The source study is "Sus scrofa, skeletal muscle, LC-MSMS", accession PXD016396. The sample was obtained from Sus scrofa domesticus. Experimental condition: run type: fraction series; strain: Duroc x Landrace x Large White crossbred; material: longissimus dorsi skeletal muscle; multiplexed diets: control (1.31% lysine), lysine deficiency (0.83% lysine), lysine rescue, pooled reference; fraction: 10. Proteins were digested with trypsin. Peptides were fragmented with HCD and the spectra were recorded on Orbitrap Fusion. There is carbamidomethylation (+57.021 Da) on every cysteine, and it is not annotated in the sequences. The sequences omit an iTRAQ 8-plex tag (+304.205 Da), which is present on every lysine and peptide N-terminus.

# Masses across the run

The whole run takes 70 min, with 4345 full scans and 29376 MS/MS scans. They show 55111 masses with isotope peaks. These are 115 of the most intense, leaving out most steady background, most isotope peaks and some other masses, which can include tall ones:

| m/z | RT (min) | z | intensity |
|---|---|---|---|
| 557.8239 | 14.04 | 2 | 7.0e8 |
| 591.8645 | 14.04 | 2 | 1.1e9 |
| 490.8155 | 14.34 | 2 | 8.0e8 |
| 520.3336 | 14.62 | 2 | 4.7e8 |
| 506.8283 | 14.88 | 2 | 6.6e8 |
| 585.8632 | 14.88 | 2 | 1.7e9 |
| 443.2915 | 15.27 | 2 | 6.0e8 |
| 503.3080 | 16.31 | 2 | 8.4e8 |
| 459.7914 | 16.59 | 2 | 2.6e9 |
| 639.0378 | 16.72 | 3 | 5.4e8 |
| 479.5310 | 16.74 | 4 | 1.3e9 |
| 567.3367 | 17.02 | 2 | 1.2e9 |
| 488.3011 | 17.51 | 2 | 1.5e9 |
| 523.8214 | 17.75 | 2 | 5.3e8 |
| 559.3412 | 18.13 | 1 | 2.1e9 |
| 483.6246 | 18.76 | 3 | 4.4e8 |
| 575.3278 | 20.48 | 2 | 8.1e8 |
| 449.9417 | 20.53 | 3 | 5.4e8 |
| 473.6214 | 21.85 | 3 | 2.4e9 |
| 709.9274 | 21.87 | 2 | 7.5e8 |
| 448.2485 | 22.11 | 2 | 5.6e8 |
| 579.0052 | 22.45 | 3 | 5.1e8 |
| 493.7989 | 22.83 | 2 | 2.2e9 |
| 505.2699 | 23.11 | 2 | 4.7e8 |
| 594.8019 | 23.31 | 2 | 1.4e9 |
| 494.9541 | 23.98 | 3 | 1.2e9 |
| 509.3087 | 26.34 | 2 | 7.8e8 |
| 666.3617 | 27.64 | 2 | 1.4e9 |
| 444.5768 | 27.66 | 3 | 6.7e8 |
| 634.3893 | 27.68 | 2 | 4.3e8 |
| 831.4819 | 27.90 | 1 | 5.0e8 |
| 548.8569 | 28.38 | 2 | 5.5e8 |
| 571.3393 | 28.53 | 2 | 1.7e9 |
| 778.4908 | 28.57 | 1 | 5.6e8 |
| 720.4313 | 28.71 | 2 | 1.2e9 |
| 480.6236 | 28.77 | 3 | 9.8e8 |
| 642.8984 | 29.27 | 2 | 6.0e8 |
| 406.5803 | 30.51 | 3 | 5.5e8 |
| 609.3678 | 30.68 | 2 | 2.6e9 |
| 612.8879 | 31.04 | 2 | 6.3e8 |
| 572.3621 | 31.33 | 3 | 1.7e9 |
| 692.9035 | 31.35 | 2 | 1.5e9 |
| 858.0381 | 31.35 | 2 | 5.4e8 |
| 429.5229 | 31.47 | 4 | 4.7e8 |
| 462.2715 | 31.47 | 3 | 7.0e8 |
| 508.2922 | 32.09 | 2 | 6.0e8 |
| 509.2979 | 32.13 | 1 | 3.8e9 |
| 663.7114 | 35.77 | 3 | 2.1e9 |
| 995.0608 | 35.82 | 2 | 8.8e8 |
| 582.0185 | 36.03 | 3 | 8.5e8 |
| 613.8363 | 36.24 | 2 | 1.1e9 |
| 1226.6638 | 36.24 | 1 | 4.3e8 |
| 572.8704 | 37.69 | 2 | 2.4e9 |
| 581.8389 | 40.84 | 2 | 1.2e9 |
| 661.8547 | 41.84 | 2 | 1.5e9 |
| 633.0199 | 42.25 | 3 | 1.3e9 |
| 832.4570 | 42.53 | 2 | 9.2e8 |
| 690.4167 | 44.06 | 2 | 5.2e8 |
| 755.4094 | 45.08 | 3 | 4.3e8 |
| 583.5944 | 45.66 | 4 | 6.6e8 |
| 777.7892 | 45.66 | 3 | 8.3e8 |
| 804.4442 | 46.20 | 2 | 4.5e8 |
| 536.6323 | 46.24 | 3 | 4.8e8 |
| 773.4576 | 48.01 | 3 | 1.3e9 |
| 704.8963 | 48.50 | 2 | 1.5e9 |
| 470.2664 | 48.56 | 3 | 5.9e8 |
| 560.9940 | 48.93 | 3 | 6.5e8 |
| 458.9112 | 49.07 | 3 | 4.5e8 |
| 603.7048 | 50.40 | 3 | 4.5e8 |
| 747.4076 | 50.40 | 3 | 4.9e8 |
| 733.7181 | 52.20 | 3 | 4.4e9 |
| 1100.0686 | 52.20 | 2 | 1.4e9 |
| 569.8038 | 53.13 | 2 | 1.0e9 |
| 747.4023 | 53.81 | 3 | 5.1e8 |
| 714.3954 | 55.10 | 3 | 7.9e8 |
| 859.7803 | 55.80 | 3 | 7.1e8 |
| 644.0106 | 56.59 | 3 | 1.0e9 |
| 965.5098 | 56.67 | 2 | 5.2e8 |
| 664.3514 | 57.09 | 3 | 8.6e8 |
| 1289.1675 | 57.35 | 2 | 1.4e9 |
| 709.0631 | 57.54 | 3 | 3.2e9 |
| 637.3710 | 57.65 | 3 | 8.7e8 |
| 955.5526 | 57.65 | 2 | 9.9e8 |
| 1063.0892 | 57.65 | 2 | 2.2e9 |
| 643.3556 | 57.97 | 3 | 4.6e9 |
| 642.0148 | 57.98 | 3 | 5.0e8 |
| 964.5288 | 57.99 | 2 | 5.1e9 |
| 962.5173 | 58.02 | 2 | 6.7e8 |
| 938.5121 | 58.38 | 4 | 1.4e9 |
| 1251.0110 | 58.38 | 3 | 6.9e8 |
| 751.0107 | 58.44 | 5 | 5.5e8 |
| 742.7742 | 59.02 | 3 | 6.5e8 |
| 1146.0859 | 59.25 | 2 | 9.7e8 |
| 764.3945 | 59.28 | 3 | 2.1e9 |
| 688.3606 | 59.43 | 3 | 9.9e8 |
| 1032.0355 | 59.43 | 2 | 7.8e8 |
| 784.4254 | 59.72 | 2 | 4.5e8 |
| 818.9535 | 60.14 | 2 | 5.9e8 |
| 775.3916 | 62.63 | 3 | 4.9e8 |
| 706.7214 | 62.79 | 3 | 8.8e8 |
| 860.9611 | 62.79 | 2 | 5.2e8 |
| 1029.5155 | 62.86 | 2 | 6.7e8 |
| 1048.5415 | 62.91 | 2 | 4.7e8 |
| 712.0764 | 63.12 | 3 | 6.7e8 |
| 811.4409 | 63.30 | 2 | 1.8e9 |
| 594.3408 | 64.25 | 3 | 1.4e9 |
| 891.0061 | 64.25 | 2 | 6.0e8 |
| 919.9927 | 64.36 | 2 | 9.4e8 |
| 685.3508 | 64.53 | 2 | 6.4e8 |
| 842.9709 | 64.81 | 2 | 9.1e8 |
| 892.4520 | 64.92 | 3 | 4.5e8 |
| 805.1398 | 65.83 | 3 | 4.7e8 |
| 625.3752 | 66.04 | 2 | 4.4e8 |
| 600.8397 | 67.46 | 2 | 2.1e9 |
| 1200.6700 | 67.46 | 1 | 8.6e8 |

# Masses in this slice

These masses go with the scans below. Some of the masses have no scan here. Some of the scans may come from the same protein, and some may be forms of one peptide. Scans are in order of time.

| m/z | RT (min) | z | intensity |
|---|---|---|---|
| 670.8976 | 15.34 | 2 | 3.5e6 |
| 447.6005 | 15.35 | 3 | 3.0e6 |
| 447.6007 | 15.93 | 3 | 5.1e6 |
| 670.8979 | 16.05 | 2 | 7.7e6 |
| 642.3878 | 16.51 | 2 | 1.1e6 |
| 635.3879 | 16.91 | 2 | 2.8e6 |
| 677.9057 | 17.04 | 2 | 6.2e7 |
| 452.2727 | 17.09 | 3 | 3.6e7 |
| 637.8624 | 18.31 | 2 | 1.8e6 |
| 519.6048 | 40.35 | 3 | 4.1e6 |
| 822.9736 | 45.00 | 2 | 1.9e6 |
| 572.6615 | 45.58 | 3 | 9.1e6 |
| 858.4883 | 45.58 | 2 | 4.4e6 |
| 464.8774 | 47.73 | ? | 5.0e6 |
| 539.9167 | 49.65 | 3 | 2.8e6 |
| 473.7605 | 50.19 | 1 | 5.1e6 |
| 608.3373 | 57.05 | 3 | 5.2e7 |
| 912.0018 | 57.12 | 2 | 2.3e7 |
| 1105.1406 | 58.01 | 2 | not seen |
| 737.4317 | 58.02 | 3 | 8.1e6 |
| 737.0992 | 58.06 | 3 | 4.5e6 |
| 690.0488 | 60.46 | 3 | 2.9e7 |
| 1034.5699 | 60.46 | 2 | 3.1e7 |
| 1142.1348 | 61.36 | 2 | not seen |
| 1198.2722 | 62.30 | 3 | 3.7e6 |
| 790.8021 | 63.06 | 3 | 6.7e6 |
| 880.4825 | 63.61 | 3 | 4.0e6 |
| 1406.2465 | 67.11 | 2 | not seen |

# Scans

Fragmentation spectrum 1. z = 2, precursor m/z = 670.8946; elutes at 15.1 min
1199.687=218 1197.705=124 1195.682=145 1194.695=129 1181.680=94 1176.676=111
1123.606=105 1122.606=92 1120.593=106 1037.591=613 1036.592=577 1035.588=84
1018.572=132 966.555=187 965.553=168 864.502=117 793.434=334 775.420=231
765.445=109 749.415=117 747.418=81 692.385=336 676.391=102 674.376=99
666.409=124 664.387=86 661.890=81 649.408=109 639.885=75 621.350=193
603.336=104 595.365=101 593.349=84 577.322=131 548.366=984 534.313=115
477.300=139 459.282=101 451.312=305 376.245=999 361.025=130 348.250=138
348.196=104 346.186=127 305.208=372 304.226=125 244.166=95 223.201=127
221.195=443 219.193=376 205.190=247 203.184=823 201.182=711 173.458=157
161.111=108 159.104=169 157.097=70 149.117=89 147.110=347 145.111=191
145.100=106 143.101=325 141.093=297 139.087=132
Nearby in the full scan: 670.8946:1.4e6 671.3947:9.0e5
Suggested sequence: ATGSATPK
P(correct): 99%
Protein: a variant or close relative of Histone H2B (H2BC9, A0A8D0R4J0)
Fragment assignments: 376.25 b1, 548.37 y2, 305.21 tag ion, 692.39 b5, 793.43 b6, 451.31 y1, 775.42 b6-18, 621.35 b4, 966.56 y7 iso1, 965.55 y7, 477.30 b2, 348.25 a1, 864.50 y6, 534.31 b3, 649.41 y3, 603.34 b4-18, 459.28 b2-18, 674.38 b5-18, 664.39 a5, 593.35 a4, 661.89 precursor-18(2+)

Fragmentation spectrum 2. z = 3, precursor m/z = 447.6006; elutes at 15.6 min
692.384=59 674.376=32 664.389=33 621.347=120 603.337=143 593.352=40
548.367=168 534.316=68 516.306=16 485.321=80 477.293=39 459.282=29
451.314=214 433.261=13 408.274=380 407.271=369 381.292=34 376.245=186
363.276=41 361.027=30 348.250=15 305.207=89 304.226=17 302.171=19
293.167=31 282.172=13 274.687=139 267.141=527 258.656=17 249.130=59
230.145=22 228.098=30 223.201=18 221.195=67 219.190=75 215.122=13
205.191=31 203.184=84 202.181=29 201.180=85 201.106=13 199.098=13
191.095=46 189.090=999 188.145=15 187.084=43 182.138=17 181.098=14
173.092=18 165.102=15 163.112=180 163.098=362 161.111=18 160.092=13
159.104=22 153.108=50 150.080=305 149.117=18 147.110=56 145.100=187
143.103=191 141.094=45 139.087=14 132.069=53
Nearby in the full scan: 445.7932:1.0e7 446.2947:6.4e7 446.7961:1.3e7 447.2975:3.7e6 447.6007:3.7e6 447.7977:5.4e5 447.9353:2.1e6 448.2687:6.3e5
The same neutral mass as scan 1, at another charge and at about the same time. Recurring here: that scan's b1, b2, b3, b4, b5, y1 and y2.
Suggested sequence: ATGSATPK
P(correct): 99%
Protein: a variant or close relative of Histone H2B (H2BC9, A0A8D0R4J0)
Fragment assignments: 451.31 y1, 376.25 b1, 548.37 y2, 603.34 b4-18, 274.69 y2(2+), 621.35 b4, 534.32 b3, 692.38 b5, 593.35 a4, 477.29 b2, 664.39 a5, 674.38 b5-18, 459.28 b2-18, 516.31 b3-18, 348.25 a1

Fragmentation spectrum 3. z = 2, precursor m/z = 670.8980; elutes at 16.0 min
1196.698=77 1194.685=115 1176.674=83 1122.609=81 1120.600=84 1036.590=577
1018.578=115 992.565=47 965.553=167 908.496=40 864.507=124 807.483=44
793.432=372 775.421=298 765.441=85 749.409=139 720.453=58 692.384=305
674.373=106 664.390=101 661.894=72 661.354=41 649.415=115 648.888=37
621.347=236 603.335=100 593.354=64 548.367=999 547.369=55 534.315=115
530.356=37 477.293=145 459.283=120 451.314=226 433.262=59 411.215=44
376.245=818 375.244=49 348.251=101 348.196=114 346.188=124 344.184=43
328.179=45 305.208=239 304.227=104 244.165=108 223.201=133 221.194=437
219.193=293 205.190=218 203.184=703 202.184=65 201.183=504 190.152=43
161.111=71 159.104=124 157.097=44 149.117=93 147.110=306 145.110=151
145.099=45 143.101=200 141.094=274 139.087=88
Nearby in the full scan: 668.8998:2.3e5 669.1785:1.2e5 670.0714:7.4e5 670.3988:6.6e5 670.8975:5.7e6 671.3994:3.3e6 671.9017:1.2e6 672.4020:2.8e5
Same neutral mass as scan 2, in a different charge state and at about the same time. The peaks in common include that scan's b1, b2, b3, b4, b5, y1 and y2.
Suggested sequence: ATGSATPK
P(correct): 99%
Protein: a variant or close relative of Histone H2B (H2BC9, A0A8D0R4J0)
Fragment assignments: 548.37 y2, 376.25 b1, 793.43 b6, 692.38 b5, 775.42 b6-18, 621.35 b4, 451.31 y1, 965.55 y7, 477.29 b2, 864.51 y6, 459.28 b2-18, 649.42 y3, 534.32 b3, 674.37 b5-18, 348.25 a1, 664.39 a5, 603.34 b4-18, 765.44 a6, 661.89 precursor-18(2+), 593.35 a4, 720.45 y4, 807.48 y5, 530.36 y2-18

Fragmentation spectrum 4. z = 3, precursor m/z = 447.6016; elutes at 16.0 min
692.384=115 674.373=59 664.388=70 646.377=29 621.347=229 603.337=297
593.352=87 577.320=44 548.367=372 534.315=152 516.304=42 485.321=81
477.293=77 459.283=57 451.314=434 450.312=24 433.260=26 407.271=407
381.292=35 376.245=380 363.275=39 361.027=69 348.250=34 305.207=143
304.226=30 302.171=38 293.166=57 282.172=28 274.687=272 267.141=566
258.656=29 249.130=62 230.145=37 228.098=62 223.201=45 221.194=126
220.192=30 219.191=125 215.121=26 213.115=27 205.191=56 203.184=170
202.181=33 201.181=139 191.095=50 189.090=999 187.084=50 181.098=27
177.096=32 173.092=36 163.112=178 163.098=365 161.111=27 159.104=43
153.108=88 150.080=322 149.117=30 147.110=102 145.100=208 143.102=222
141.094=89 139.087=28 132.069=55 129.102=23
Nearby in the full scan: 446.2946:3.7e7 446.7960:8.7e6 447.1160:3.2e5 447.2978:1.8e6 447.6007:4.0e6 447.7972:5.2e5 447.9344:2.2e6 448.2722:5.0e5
The same neutral mass as scan 3, at another charge and at about the same time. Recurring here: scan 3's b1, b2, b3, b4, b5, y1 and y2.
Suggested sequence: ATGSATPK
P(correct): 99%
Protein: a variant or close relative of Histone H2B (H2BC9, A0A8D0R4J0)
Fragment assignments: 451.31 y1, 376.25 b1, 548.37 y2, 603.34 b4-18, 274.69 y2(2+), 621.35 b4, 534.32 b3, 692.38 b5, 593.35 a4, 477.29 b2, 664.39 a5, 674.37 b5-18, 459.28 b2-18, 516.30 b3-18, 348.25 a1

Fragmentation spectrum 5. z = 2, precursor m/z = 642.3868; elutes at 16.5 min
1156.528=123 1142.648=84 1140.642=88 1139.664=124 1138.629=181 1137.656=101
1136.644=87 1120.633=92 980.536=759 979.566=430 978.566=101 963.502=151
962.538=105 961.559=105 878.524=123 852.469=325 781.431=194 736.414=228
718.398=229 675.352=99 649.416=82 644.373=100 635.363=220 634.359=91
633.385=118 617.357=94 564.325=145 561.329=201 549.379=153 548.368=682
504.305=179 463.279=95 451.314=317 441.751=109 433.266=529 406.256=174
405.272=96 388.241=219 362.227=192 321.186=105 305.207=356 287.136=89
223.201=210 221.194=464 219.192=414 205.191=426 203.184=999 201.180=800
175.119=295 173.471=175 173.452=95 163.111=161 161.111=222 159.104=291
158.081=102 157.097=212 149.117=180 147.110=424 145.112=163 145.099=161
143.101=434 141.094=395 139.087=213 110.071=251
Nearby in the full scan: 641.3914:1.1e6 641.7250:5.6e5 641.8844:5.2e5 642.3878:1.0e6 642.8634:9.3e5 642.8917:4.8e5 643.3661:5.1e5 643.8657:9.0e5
Suggested sequence: TGTATPK
P(correct): 99%
Protein: a variant or close relative of Histone H2B (H2BC9, A0A8D0R4J0)
Fragment assignments: 548.37 y2, 451.31 y1, 718.40 b5-18, 736.41 b5, 635.36 b4, 406.26 b1, 564.33 b3, 878.52 y6, 633.39 precursor-18(2+), 463.28 b2, 617.36 b4-18, 649.42 y3

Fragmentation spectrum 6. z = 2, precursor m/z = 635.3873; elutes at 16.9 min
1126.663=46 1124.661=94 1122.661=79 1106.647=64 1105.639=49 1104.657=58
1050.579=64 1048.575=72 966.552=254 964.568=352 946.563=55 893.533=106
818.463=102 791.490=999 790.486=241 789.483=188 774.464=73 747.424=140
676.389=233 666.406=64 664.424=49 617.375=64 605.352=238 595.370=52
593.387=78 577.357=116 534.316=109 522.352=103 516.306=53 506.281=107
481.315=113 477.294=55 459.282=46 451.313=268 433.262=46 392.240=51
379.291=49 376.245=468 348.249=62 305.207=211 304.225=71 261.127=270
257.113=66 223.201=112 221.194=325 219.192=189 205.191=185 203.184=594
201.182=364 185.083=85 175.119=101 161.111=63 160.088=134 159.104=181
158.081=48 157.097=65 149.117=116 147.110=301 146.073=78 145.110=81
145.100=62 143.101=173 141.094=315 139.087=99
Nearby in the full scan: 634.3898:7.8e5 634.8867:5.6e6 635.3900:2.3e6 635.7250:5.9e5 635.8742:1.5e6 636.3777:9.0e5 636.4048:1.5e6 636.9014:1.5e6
Suggested sequence: ATGAAAAK selected as M+1
P(correct): 99%
Protein: a variant or close relative of Histone H2B (H2BC9, A0A8D0R4J0)
Fragment assignments: 376.25 b1, 451.31 y1, 605.35 b4, 676.39 b5, 747.42 b6, 577.36 a4, 534.32 b3, 893.53 y7, 522.35 y2, 818.46 b7, 593.39 y3, 348.25 a1, 477.29 b2, 516.31 b3-18, 664.42 y4, 459.28 b2-18

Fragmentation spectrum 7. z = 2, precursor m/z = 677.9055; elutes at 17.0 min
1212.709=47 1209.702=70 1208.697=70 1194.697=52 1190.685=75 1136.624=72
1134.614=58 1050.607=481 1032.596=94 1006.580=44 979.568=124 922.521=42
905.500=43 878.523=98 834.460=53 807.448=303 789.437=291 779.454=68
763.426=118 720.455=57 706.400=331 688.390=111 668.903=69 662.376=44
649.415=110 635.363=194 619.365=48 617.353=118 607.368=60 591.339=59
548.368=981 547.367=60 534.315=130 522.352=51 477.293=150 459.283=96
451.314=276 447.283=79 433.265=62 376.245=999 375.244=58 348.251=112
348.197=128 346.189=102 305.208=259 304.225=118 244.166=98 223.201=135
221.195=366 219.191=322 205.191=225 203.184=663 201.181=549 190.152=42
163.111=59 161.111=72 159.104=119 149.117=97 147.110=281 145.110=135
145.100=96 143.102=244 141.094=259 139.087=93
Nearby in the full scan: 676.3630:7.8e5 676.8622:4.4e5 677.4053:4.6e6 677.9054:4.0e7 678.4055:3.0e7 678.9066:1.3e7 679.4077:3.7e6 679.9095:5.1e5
Against scan 5, this peptide measures about 71.04 Da heavier. The peaks in common include that scan's y1, y2, y3 and y6. Moved by the same mass: scan 5's b1 to 477.29 (b2 here), b2 to 534.32 (b3 here), b3 to 635.36 (b4 here), b4 to 706.40 (b5 here), b5 to 807.45 (b6 here).
Suggested sequence: ATGTATPK
P(correct): 99%
Protein: a variant or close relative of Histone H2B (H2BC9, A0A8D0R4J0)
Fragment assignments: 376.25 b1, 548.37 y2, 706.40 b5, 807.45 b6, 789.44 b6-18, 451.31 y1, 635.36 b4, 477.29 b2, 534.32 b3, 979.57 y7, 617.35 b4-18, 348.25 a1, 688.39 b5-18, 649.42 y3, 878.52 y6, 459.28 b2-18, 668.90 precursor-18(2+), 779.45 a6, 607.37 a4, 720.46 y4

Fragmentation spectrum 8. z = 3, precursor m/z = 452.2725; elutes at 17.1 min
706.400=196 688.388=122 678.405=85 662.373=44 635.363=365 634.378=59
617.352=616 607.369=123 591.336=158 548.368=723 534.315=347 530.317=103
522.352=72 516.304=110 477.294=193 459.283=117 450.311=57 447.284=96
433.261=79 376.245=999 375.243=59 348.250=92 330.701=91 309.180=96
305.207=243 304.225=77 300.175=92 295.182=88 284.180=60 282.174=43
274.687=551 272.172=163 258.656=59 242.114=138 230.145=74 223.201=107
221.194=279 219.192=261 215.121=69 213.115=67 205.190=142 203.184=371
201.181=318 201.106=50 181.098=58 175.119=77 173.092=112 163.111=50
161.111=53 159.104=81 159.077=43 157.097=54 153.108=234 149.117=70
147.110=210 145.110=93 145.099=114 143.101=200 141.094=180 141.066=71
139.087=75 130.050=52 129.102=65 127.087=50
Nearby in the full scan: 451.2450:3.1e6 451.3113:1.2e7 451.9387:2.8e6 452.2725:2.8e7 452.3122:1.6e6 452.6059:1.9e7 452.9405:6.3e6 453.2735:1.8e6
The same neutral mass as scan 7, at another charge and at about the same time. The peaks in common include scan 7's b1, b2, b3, b4, b5 and y2.
Suggested sequence: ATGTATPK
P(correct): 99%
Protein: a variant or close relative of Histone H2B (H2BC9, A0A8D0R4J0)
Fragment assignments: 376.25 b1, 548.37 y2, 617.35 b4-18, 274.69 y2(2+), 635.36 b4, 534.32 b3, 706.40 b5, 477.29 b2, 607.37 a4, 688.39 b5-18, 459.28 b2-18, 173.09 TA internal, 516.30 b3-18, 348.25 a1, 678.41 a5, 141.07 TG-18 internal, 159.08 TG internal

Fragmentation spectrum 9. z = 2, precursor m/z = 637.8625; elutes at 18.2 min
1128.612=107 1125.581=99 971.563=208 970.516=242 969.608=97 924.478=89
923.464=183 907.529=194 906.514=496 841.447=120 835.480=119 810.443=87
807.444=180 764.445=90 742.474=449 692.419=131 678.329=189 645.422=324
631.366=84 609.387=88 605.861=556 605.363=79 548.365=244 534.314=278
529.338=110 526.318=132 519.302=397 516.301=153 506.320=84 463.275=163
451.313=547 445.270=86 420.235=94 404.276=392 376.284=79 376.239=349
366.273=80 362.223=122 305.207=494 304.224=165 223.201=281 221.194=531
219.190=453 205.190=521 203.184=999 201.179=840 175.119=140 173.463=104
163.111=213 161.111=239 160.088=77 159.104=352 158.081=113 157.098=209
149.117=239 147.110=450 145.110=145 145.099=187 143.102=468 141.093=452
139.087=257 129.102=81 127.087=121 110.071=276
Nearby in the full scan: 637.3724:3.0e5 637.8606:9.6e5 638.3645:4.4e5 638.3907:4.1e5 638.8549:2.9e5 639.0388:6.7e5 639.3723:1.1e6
Suggested sequence: no peptide assigned

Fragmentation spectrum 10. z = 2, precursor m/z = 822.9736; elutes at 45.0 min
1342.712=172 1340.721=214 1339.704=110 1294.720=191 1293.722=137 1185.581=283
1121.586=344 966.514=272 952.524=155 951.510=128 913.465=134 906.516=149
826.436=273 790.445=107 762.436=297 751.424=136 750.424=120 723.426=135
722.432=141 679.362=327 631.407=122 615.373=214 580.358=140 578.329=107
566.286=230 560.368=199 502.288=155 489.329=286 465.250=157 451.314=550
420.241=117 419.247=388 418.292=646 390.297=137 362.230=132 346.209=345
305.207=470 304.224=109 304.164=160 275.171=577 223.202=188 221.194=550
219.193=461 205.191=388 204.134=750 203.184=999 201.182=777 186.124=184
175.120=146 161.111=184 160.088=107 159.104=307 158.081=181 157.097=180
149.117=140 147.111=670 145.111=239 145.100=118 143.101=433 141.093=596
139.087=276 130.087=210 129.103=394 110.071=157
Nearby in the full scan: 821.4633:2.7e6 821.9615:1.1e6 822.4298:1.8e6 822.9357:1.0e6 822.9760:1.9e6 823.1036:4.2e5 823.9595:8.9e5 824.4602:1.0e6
Suggested sequence: LAAAGYDVEK
P(correct): 85%
Protein: Histone H2B (H2BC9, A0A8D0R4J0)
Fragment assignments: 418.29 b1, 451.31 y1, 489.33 b2, 966.51 b7, 560.37 b3, 580.36 y2, 390.30 a1, 631.41 b4

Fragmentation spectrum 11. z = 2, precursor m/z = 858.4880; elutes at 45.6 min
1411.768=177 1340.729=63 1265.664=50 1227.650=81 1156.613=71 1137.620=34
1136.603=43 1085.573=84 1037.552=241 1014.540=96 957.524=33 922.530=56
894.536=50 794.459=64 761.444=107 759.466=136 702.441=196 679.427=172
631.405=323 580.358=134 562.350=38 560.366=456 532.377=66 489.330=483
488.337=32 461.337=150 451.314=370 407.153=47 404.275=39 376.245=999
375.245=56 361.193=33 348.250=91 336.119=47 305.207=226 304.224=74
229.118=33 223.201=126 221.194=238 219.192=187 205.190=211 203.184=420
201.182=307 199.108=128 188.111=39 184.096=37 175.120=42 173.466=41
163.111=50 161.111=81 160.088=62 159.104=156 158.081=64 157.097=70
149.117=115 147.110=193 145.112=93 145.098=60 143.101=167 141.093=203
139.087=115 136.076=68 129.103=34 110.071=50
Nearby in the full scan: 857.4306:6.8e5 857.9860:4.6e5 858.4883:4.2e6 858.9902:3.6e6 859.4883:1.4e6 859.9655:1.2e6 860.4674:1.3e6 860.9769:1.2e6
Relative to scan 10, the neutral mass is about 71.03 Da heavier. Recurring here: that scan's y1 and y2. Moved by the same mass: that scan's b1 to 489.33 (b2 here), b2 to 560.37 (b3 here), b3 to 631.41 (b4 here), b4 to 702.44 (b5 here), b7 to 1037.55 (b8 here).
Suggested sequence: ALAAAGYDVEK
P(correct): 99%
Protein: Histone H2B (H2BC9, A0A8D0R4J0)
Fragment assignments: 376.25 b1, 489.33 b2, 560.37 b3, 451.31 y1, 631.41 b4, 1037.55 b8, 702.44 b5, 679.43 y3, 461.34 a2, 759.47 b6, 580.36 y2, 1014.54 y6, 348.25 a1, 1085.57 y7, 1227.65 y9, 1156.61 y8, 136.08 Y immonium, 532.38 a3, 794.46 y4, 1340.73 y10, 922.53 b7, 894.54 a7, 1265.66 b10, 336.12 GYD internal, 407.15 AGYD internal, 1136.60 b9, 562.35 y2-18, 229.12 VE internal, 957.52 y5

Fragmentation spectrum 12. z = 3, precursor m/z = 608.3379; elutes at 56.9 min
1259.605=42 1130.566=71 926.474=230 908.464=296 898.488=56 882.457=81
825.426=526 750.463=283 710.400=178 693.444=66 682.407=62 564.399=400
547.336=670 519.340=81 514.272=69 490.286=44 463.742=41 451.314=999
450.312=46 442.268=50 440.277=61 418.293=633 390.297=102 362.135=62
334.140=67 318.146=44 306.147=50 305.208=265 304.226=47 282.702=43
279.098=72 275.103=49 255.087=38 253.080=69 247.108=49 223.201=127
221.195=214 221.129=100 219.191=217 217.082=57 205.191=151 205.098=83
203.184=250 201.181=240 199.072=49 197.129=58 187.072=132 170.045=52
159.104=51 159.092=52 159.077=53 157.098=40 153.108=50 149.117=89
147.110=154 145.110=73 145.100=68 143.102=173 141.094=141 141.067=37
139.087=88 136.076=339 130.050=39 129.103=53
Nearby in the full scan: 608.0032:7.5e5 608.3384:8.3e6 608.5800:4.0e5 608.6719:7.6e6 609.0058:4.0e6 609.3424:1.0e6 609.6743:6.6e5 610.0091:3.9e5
Suggested sequence: IEYDTFGELK
P(correct): 99%
Protein: Fumarate hydratase, mitochondrial (FH, P10173)
Fragment assignments: 451.31 y1, 547.34 b2, 418.29 b1, 825.43 b4, 564.40 y2, 136.08 Y immonium, 908.46 b5-18, 750.46 y4, 926.47 b5, 710.40 b3, 187.07 GE internal, 390.30 a1, 205.10 FG internal, 519.34 a2, 279.10 YD internal, 1130.57 b7, 334.14 FGE internal, 693.44 y3, 682.41 a3, 217.08 DT internal, 159.08 GE-28 internal, 199.07 DT-18 internal, 282.70 y2(2+), 1259.61 b8

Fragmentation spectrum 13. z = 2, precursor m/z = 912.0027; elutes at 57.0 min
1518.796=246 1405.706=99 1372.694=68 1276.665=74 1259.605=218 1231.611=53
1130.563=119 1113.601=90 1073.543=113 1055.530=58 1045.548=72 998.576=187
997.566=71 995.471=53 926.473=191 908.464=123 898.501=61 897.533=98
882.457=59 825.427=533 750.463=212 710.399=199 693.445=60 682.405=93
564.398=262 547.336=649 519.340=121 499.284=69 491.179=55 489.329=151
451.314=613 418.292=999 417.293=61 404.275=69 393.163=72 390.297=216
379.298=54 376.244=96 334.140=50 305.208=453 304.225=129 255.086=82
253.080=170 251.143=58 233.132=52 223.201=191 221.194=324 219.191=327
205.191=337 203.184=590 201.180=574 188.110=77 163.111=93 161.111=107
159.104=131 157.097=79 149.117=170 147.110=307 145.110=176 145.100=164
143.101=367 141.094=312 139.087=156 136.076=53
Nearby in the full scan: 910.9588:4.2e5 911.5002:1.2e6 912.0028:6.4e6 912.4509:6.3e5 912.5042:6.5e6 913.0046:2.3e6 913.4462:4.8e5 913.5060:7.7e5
The same neutral mass as scan 12, in a different charge state and at about the same time. Shared peaks include that scan's b4, b5, b7, b8, y1, y2, y3 and y4.
Suggested sequence: IEYDTFGELK
P(correct): 99%
Protein: Fumarate hydratase, mitochondrial (FH, P10173)
Fragment assignments: 418.29 b1, 547.34 b2, 451.31 y1, 825.43 b4, 564.40 y2, 1259.61 b8, 390.30 a1, 750.46 y4, 710.40 b3, 926.47 b5, 998.58 y6, 908.46 b5-18, 519.34 a2, 1130.56 b7, 1073.54 b6, 1405.71 y9, 897.53 y5, 682.41 a3, 1113.60 y7, 1276.67 y8, 1045.55 a6, 1372.69 b9, 693.45 y3, 1055.53 b6-18, 136.08 Y immonium, 1231.61 a8, 334.14 FGE internal

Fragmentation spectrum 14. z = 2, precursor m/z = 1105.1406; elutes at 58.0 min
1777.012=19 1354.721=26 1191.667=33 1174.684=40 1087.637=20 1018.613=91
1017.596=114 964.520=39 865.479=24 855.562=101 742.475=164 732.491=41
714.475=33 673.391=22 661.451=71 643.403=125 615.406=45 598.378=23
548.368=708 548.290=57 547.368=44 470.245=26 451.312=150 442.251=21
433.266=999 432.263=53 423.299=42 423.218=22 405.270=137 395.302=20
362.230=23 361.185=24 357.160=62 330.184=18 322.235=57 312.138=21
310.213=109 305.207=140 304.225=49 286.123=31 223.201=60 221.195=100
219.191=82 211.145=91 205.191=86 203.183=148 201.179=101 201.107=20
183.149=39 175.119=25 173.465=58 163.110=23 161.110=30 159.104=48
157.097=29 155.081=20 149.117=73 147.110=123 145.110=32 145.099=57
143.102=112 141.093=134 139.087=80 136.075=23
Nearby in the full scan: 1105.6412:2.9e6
Suggested sequence: QPLVIYSSPGMALPK
P(correct): 99%
Protein: Carnitine O-acetyltransferase (A0A8D1T612)
Fragment assignments: 433.27 b1, 548.37 y2, 742.48 b4, 451.31 y1, 405.27 a1, 643.40 b3, 1017.60 y7, 310.21 PLV internal, 855.56 b5, 211.15 PL internal, 1018.61 b6, 661.45 y3, 615.41 a3, 732.49 y4, 1174.68 b8-18, 183.15 PL-28 internal, 1191.67 y9, 714.48 y4-18, 286.12 PGM internal, 1354.72 y10, 136.08 Y immonium, 673.39 PLVIYS internal, 1087.64 b7-18, 155.08 PG internal, 1777.01 y14

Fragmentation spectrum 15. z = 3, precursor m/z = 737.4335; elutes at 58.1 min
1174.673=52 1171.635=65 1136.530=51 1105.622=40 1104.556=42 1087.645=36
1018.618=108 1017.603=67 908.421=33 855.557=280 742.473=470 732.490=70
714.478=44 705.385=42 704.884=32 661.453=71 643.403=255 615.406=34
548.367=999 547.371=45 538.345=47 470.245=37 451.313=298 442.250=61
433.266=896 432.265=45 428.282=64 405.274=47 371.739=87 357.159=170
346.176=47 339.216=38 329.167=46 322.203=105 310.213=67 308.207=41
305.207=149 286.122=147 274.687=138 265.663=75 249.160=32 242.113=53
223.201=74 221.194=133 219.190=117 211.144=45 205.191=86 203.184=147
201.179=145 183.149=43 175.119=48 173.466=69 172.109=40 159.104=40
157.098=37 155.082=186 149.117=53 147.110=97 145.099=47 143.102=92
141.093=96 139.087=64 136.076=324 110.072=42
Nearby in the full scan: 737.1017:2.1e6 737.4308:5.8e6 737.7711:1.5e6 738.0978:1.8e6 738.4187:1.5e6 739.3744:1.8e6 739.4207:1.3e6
Suggested sequence: QPLVIYSSPGMALPK selected as M+1
P(correct): 99%
Protein: Carnitine O-acetyltransferase (A0A8D1T612)
Fragment assignments: 548.37 y2, 433.27 b1, 742.47 b4, 136.08 Y immonium, 451.31 y1, 855.56 b5, 643.40 b3, 155.08 PG internal, 357.16 PGMA internal, 286.12 PGM internal, 274.69 y2(2+), 1018.62 b6, 661.45 y3, 732.49 y4, 1017.60 y7, 310.21 PLV internal, 242.11 SPG internal, 1174.67 b8-18, 405.27 a1, 432.27 y5(2+), 211.14 PL internal, 714.48 y4-18, 183.15 PL-28 internal, 1087.65 b7-18, 615.41 a3

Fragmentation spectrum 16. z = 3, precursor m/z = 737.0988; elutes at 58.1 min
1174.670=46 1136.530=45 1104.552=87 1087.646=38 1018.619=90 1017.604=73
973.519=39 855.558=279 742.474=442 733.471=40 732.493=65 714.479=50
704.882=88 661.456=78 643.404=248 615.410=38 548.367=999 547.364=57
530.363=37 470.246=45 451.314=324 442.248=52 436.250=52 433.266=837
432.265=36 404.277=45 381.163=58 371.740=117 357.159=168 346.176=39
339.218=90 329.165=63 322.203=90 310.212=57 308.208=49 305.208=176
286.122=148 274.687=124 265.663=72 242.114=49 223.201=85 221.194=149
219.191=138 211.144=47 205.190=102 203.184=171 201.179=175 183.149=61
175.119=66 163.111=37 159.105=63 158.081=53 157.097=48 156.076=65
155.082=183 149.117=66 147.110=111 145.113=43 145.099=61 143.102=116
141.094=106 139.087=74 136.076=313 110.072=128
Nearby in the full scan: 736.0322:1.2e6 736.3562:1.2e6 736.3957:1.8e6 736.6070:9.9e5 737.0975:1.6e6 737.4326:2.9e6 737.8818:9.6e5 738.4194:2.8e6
The same neutral mass as scan 14, at another charge and at about the same time. Shared peaks include that scan's b4, b5, b6, y1, y2, y3, y4 and y7.
Suggested sequence: QPLVIYSSPGMALPK
P(correct): 99%
Protein: Carnitine O-acetyltransferase (A0A8D1T612)
Fragment assignments: 548.37 y2, 433.27 b1, 742.47 b4, 451.31 y1, 136.08 Y immonium, 855.56 b5, 643.40 b3, 155.08 PG internal, 357.16 PGMA internal, 286.12 PGM internal, 274.69 y2(2+), 1018.62 b6, 661.46 y3, 1017.60 y7, 732.49 y4, 183.15 PL-28 internal, 310.21 PLV internal, 714.48 y4-18, 242.11 SPG internal, 211.14 PL internal, 1174.67 b8-18, 1087.65 b7-18, 615.41 a3, 432.27 y5(2+)

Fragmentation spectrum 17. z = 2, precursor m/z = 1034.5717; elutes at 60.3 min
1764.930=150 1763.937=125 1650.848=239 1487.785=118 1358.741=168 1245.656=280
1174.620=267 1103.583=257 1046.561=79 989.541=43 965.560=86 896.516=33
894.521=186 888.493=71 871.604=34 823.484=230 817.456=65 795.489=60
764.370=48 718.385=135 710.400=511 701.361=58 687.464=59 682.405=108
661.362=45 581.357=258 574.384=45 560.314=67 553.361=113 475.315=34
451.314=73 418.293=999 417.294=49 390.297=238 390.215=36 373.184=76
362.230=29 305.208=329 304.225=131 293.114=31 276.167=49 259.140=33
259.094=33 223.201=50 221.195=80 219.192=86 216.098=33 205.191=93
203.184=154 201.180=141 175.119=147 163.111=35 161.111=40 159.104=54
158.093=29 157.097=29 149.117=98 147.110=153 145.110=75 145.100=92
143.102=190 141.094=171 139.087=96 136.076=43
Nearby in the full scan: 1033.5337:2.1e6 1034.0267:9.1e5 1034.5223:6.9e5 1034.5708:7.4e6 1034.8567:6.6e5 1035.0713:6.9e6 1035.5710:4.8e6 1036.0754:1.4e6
Suggested sequence: IYELAAGGTAVGTGLNTR
P(correct): 99%
Protein: Fumarate hydratase, mitochondrial (FH, P10173)
Fragment assignments: 418.29 b1, 710.40 b3, 1245.66 y14, 1174.62 y13, 581.36 b2, 1103.58 y12, 1650.85 y17, 823.48 b4, 894.52 b5, 1358.74 y15, 175.12 y1, 718.39 y7, 1487.79 y16, 553.36 a2, 682.41 a3, 965.56 b6, 1046.56 y11, 373.18 y3-17, 888.49 y9, 560.31 y5, 817.46 y8, 795.49 a4, 701.36 y7-17, 276.17 y2, 661.36 y6, 989.54 y10, 136.08 Y immonium, 390.22 y3, 259.14 y2-17, 216.10 NT internal, 293.11 YE internal, 157.10 VG internal, 158.09 y1-17

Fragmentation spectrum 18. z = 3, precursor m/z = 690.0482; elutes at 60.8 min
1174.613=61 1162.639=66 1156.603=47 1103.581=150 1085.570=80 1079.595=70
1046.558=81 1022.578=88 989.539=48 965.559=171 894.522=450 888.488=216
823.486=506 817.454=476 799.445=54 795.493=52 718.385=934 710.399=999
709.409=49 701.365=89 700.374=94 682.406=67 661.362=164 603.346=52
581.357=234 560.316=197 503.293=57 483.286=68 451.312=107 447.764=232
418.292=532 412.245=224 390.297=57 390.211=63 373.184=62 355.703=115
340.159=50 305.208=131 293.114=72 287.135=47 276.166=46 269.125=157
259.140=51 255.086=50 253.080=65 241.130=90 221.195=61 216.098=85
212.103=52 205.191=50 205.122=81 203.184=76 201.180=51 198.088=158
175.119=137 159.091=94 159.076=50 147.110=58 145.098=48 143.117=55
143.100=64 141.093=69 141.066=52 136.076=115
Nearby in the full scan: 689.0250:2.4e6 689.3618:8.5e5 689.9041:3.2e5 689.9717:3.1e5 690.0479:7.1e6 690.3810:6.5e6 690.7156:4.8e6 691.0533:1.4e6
Same neutral mass as scan 17, in a different charge state and at about the same time. The peaks in common include that scan's y6, y7, y8, y9, y10, y11, y12 and y13.
Suggested sequence: IYELAAGGTAVGTGLNTR
P(correct): 99%
Protein: Fumarate hydratase, mitochondrial (FH, P10173)
Fragment assignments: 710.40 b3, 718.39 y7, 418.29 b1, 823.49 b4, 817.45 y8, 894.52 b5, 581.36 b2, 888.49 y9, 560.32 y5, 965.56 b6, 661.36 y6, 198.09 NT-18 internal, 1103.58 y12, 175.12 y1, 136.08 Y immonium, 700.37 y7-18, 701.37 y7-17, 1022.58 b7, 216.10 NT internal, 1046.56 y11, 1085.57 y12-18, 293.11 YE internal, 1079.60 b8, 682.41 a3, 1162.64 b9-18, 390.21 y3, 373.18 y3-17, 1174.61 y13, 503.29 y4, 390.30 a1, 799.45 y8-18, 141.07 GT-18 internal, 795.49 a4, 259.14 y2-17, 159.08 GT internal, 989.54 y10, 1156.60 y13-18, 287.14 AGGT internal, 276.17 y2

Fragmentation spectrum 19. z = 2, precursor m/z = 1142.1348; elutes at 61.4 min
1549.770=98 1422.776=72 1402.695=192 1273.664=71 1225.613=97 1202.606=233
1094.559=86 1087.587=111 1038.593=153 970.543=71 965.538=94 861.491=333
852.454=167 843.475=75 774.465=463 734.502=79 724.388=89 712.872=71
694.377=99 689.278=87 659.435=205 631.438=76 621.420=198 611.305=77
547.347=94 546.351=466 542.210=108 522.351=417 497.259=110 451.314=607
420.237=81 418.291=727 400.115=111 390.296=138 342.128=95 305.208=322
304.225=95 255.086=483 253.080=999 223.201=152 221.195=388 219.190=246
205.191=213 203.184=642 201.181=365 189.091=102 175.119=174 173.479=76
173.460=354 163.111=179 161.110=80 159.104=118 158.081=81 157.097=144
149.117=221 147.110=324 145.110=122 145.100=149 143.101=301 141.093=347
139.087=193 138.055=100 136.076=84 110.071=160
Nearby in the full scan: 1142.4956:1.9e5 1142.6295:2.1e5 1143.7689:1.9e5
Suggested sequence: LQLDSPEDAEFIVAK
P(correct): 99%
Protein: 26S proteasome non-ATPase regulatory subunit 3 (PSMD3, A0A0B8RSC7)
Fragment assignments: 418.29 b1, 451.31 y1, 546.35 b2, 774.47 b4, 522.35 y2, 861.49 b5, 1202.61 b8, 659.44 b3, 621.42 y3, 1402.70 b10, 390.30 a1, 1087.59 b7, 1549.77 b11, 342.13 PED internal, 689.28 PEDAEF internal, 734.50 y4, 631.44 a3, 843.48 b5-18, 1422.78 y10, 1273.66 b9

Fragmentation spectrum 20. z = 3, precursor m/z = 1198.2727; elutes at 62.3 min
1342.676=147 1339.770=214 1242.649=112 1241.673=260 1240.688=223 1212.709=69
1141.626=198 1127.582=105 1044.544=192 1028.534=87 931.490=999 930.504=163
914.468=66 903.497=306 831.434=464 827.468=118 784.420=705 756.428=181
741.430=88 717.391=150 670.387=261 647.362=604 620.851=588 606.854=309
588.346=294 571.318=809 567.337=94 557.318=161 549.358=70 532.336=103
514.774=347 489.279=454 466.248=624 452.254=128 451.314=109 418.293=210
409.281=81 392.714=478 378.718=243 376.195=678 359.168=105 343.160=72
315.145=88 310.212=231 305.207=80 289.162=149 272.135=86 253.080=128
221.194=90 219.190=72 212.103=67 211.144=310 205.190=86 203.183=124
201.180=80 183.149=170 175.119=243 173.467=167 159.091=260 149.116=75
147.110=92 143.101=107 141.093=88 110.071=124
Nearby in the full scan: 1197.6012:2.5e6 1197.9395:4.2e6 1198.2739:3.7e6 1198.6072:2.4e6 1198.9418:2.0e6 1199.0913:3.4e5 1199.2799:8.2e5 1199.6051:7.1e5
Suggested sequence: LNDHFPLVVWQTGSGTQTNM[Oxidation]NVNEVISNR selected as M+2
P(correct): 90%
Alternatives: LNDHFPLVVW[Oxidation]QTGSGTQTNMNVNEVISNR selected as M+2 (5%)
Protein: Fumarate hydratase, mitochondrial (FH, P10173)
Fragment assignments (first sequence): 931.49 b5, 571.32 b7(2+), 784.42 b4, 376.20 y3, 466.25 b5(2+), 647.36 b3, 620.85 b8(2+), 392.71 b4(2+), 831.43 y7, 489.28 y4, 514.77 b6(2+), 211.14 PL internal, 903.50 a5, 588.35 y5, 670.39 b9(2+), 159.09 W immonium, 175.12 y1, 310.21 PLV internal, 1240.69 b8, 1339.77 b9, 418.29 b1, 1141.63 b7, 1044.54 y9, 756.43 a4, 183.15 PL-28 internal, 930.50 y8, 717.39 y6, 289.16 y2, 1342.68 y12-64, 110.07 H immonium, 827.47 b11(2+), 1127.58 y10-64, 359.17 y3-17, 532.34 b2, 315.15 WQ internal, 1028.53 b6, 272.14 y2-17, 409.28 PLVV internal, 343.16 VNE internal, 1212.71 a8, 914.47 b5-17

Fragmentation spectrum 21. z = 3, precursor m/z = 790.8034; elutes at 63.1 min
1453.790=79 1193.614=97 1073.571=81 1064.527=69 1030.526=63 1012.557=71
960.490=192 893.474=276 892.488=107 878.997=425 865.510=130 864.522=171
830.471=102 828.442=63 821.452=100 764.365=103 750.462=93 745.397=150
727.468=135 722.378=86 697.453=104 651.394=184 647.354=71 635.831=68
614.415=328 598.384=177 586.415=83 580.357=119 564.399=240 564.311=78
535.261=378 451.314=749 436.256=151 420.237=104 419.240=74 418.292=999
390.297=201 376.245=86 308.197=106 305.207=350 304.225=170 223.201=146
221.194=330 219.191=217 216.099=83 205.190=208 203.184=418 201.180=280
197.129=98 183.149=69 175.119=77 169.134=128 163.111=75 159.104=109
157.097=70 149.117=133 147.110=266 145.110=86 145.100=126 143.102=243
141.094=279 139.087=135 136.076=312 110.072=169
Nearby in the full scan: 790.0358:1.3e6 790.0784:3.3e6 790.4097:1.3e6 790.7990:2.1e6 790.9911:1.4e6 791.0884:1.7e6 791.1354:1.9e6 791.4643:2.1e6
Suggested sequence: LPVPPLQQTLDHYLK
P(correct): 99%
Protein: Carnitine O-acetyltransferase (A0A8D1T612)
Fragment assignments: 418.29 b1, 451.31 y1, 879.00 y12(2+), 614.42 b3, 136.08 Y immonium, 564.40 y2, 390.30 a1, 864.52 y4, 110.07 H immonium, 436.26 PPLQ internal, 727.47 y3, 308.20 PPL internal, 830.47 y11(2+), 821.45 y11-18(2+), 586.42 a3, 564.31 PPLQQ internal
Probably co-isolated: TVGCVAGDEESYVVFK (3+), giving 598.38 y2, 697.45 y3, 722.38 b4, 892.49 b6, 1064.53 b8

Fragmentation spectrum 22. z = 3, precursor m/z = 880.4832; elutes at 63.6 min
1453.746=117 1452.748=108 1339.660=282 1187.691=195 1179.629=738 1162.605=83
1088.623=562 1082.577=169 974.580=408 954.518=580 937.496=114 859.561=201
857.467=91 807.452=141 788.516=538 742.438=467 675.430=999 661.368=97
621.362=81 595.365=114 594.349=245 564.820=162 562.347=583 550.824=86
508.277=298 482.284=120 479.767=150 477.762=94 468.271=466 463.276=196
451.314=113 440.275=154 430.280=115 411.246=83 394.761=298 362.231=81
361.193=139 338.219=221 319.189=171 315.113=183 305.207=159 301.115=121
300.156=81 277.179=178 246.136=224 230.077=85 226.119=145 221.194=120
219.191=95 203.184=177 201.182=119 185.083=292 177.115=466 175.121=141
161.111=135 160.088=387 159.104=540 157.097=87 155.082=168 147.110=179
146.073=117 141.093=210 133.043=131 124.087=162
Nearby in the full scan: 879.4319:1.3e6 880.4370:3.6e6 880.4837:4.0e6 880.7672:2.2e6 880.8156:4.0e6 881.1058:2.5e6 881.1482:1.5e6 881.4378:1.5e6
Suggested sequence: GTVLLADNVICPGAPDFLAHVR
P(correct): 99%
Protein: Catechol O-methyltransferase (COMT, Q99028)
Fragment assignments: 675.43 b4, 1179.63 y11, 562.35 b3, 954.52 y8, 1088.62 b8, 788.52 b5, 742.44 y6, 974.58 b7, 1339.66 y12, 859.56 b6, 463.28 b2, 1187.69 b9, 315.11 CPG internal, 1082.58 y10, 155.08 PG internal, 226.12 PGA internal, 175.12 y1, 133.04 C(cam) immonium, 301.12 ADN internal, 482.28 y4, 1453.75 y13 iso1, 937.50 y8-17, 595.37 y5, 1452.75 y13, 477.76 y8(2+), 857.47 y7, 230.08 DN internal, 411.25 y3, 1162.61 y11-17, 362.23 b1, 300.16 LAD internal

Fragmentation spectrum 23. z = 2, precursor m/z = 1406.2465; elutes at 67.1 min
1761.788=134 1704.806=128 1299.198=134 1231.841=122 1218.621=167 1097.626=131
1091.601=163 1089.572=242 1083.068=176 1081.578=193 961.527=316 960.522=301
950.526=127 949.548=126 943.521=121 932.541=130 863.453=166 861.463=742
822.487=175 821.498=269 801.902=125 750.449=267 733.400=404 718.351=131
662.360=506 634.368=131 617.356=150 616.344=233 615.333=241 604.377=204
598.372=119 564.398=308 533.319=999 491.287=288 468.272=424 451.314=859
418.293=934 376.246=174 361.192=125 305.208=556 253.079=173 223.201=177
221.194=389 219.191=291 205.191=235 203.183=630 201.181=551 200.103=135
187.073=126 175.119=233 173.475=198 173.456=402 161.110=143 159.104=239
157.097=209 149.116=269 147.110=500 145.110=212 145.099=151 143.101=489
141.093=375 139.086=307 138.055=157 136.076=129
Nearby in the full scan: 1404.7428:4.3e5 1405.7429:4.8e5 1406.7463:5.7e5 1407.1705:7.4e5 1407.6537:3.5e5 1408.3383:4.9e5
Suggested sequence: IDEAQVEQDAQALFQAGELK
P(correct): 99%
Protein: Annexin (A0A8D0ZKN2)
Fragment assignments: 533.32 b2, 418.29 b1, 451.31 y1, 861.46 b5, 305.21 tag ion, 662.36 b3, 733.40 b4, 961.53 b6 iso1, 564.40 y2, 960.52 b6, 821.50 y5, 1089.57 b7, 634.37 a3, 949.55 y6

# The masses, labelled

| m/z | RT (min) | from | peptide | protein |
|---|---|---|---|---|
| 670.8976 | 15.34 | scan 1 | ATGSATPK | a variant or close relative of H2BC9 |
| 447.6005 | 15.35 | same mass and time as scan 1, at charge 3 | ATGSATPK | a variant or close relative of H2BC9 |
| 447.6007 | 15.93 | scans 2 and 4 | ATGSATPK | a variant or close relative of H2BC9 |
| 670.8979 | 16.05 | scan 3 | ATGSATPK | a variant or close relative of H2BC9 |
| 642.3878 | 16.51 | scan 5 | TGTATPK | a variant or close relative of H2BC9 |
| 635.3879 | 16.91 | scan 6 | ATGAAAAK selected as M+1 | a variant or close relative of H2BC9 |
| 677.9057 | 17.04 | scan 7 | ATGTATPK | a variant or close relative of H2BC9 |
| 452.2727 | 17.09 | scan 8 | ATGTATPK | a variant or close relative of H2BC9 |
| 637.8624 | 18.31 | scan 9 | unknown | - |
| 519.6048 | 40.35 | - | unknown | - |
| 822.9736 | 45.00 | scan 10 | LAAAGYDVEK | H2BC9 |
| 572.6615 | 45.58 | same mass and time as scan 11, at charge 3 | ALAAAGYDVEK | H2BC9 |
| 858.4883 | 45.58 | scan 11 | ALAAAGYDVEK | H2BC9 |
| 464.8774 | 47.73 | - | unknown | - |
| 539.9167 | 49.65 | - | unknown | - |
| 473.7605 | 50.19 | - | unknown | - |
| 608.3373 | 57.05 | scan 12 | IEYDTFGELK | FH |
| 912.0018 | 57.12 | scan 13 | IEYDTFGELK | FH |
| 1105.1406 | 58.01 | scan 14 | QPLVIYSSPGMALPK | Carnitine O-acetyltransferase (A0A8D1T612) |
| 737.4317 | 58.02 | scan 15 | QPLVIYSSPGMALPK selected as M+1 | Carnitine O-acetyltransferase (A0A8D1T612) |
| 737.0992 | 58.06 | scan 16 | QPLVIYSSPGMALPK | Carnitine O-acetyltransferase (A0A8D1T612) |
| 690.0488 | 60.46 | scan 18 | IYELAAGGTAVGTGLNTR | FH |
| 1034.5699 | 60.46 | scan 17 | IYELAAGGTAVGTGLNTR | FH |
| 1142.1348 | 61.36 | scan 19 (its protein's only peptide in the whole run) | LQLDSPEDAEFIVAK | PSMD3 (rests on one peptide) |
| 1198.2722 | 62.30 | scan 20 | LNDHFPLVVWQTGSGTQTNM[Oxidation]NVNEVISNR selected as M+2 (site uncertain) | FH |
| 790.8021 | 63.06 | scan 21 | LPVPPLQQTLDHYLK | Carnitine O-acetyltransferase (A0A8D1T612) |
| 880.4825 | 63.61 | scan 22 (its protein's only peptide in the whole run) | GTVLLADNVICPGAPDFLAHVR | COMT (rests on one peptide) |
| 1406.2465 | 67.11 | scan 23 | IDEAQVEQDAQALFQAGELK | Annexin (A0A8D0ZKN2) |

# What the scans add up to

- Scans 1, 2, 3, 4, 5, 6, 7, 8, 10 and 11: 6 peptides of Histone H2B (H2BC9, A0A8D0R4J0) or of its close relatives.
- Scans 12, 13, 17, 18 and 20: 3 peptides of Fumarate hydratase, mitochondrial (FH, P10173). These scans cover residues 54-63, 134-162 and 271-288 of its 512 residues.
- Scans 14, 15, 16 and 21: 2 peptides of Carnitine O-acetyltransferase (A0A8D1T612). These scans cover residues 56-70 and 130-144 of its 684 residues.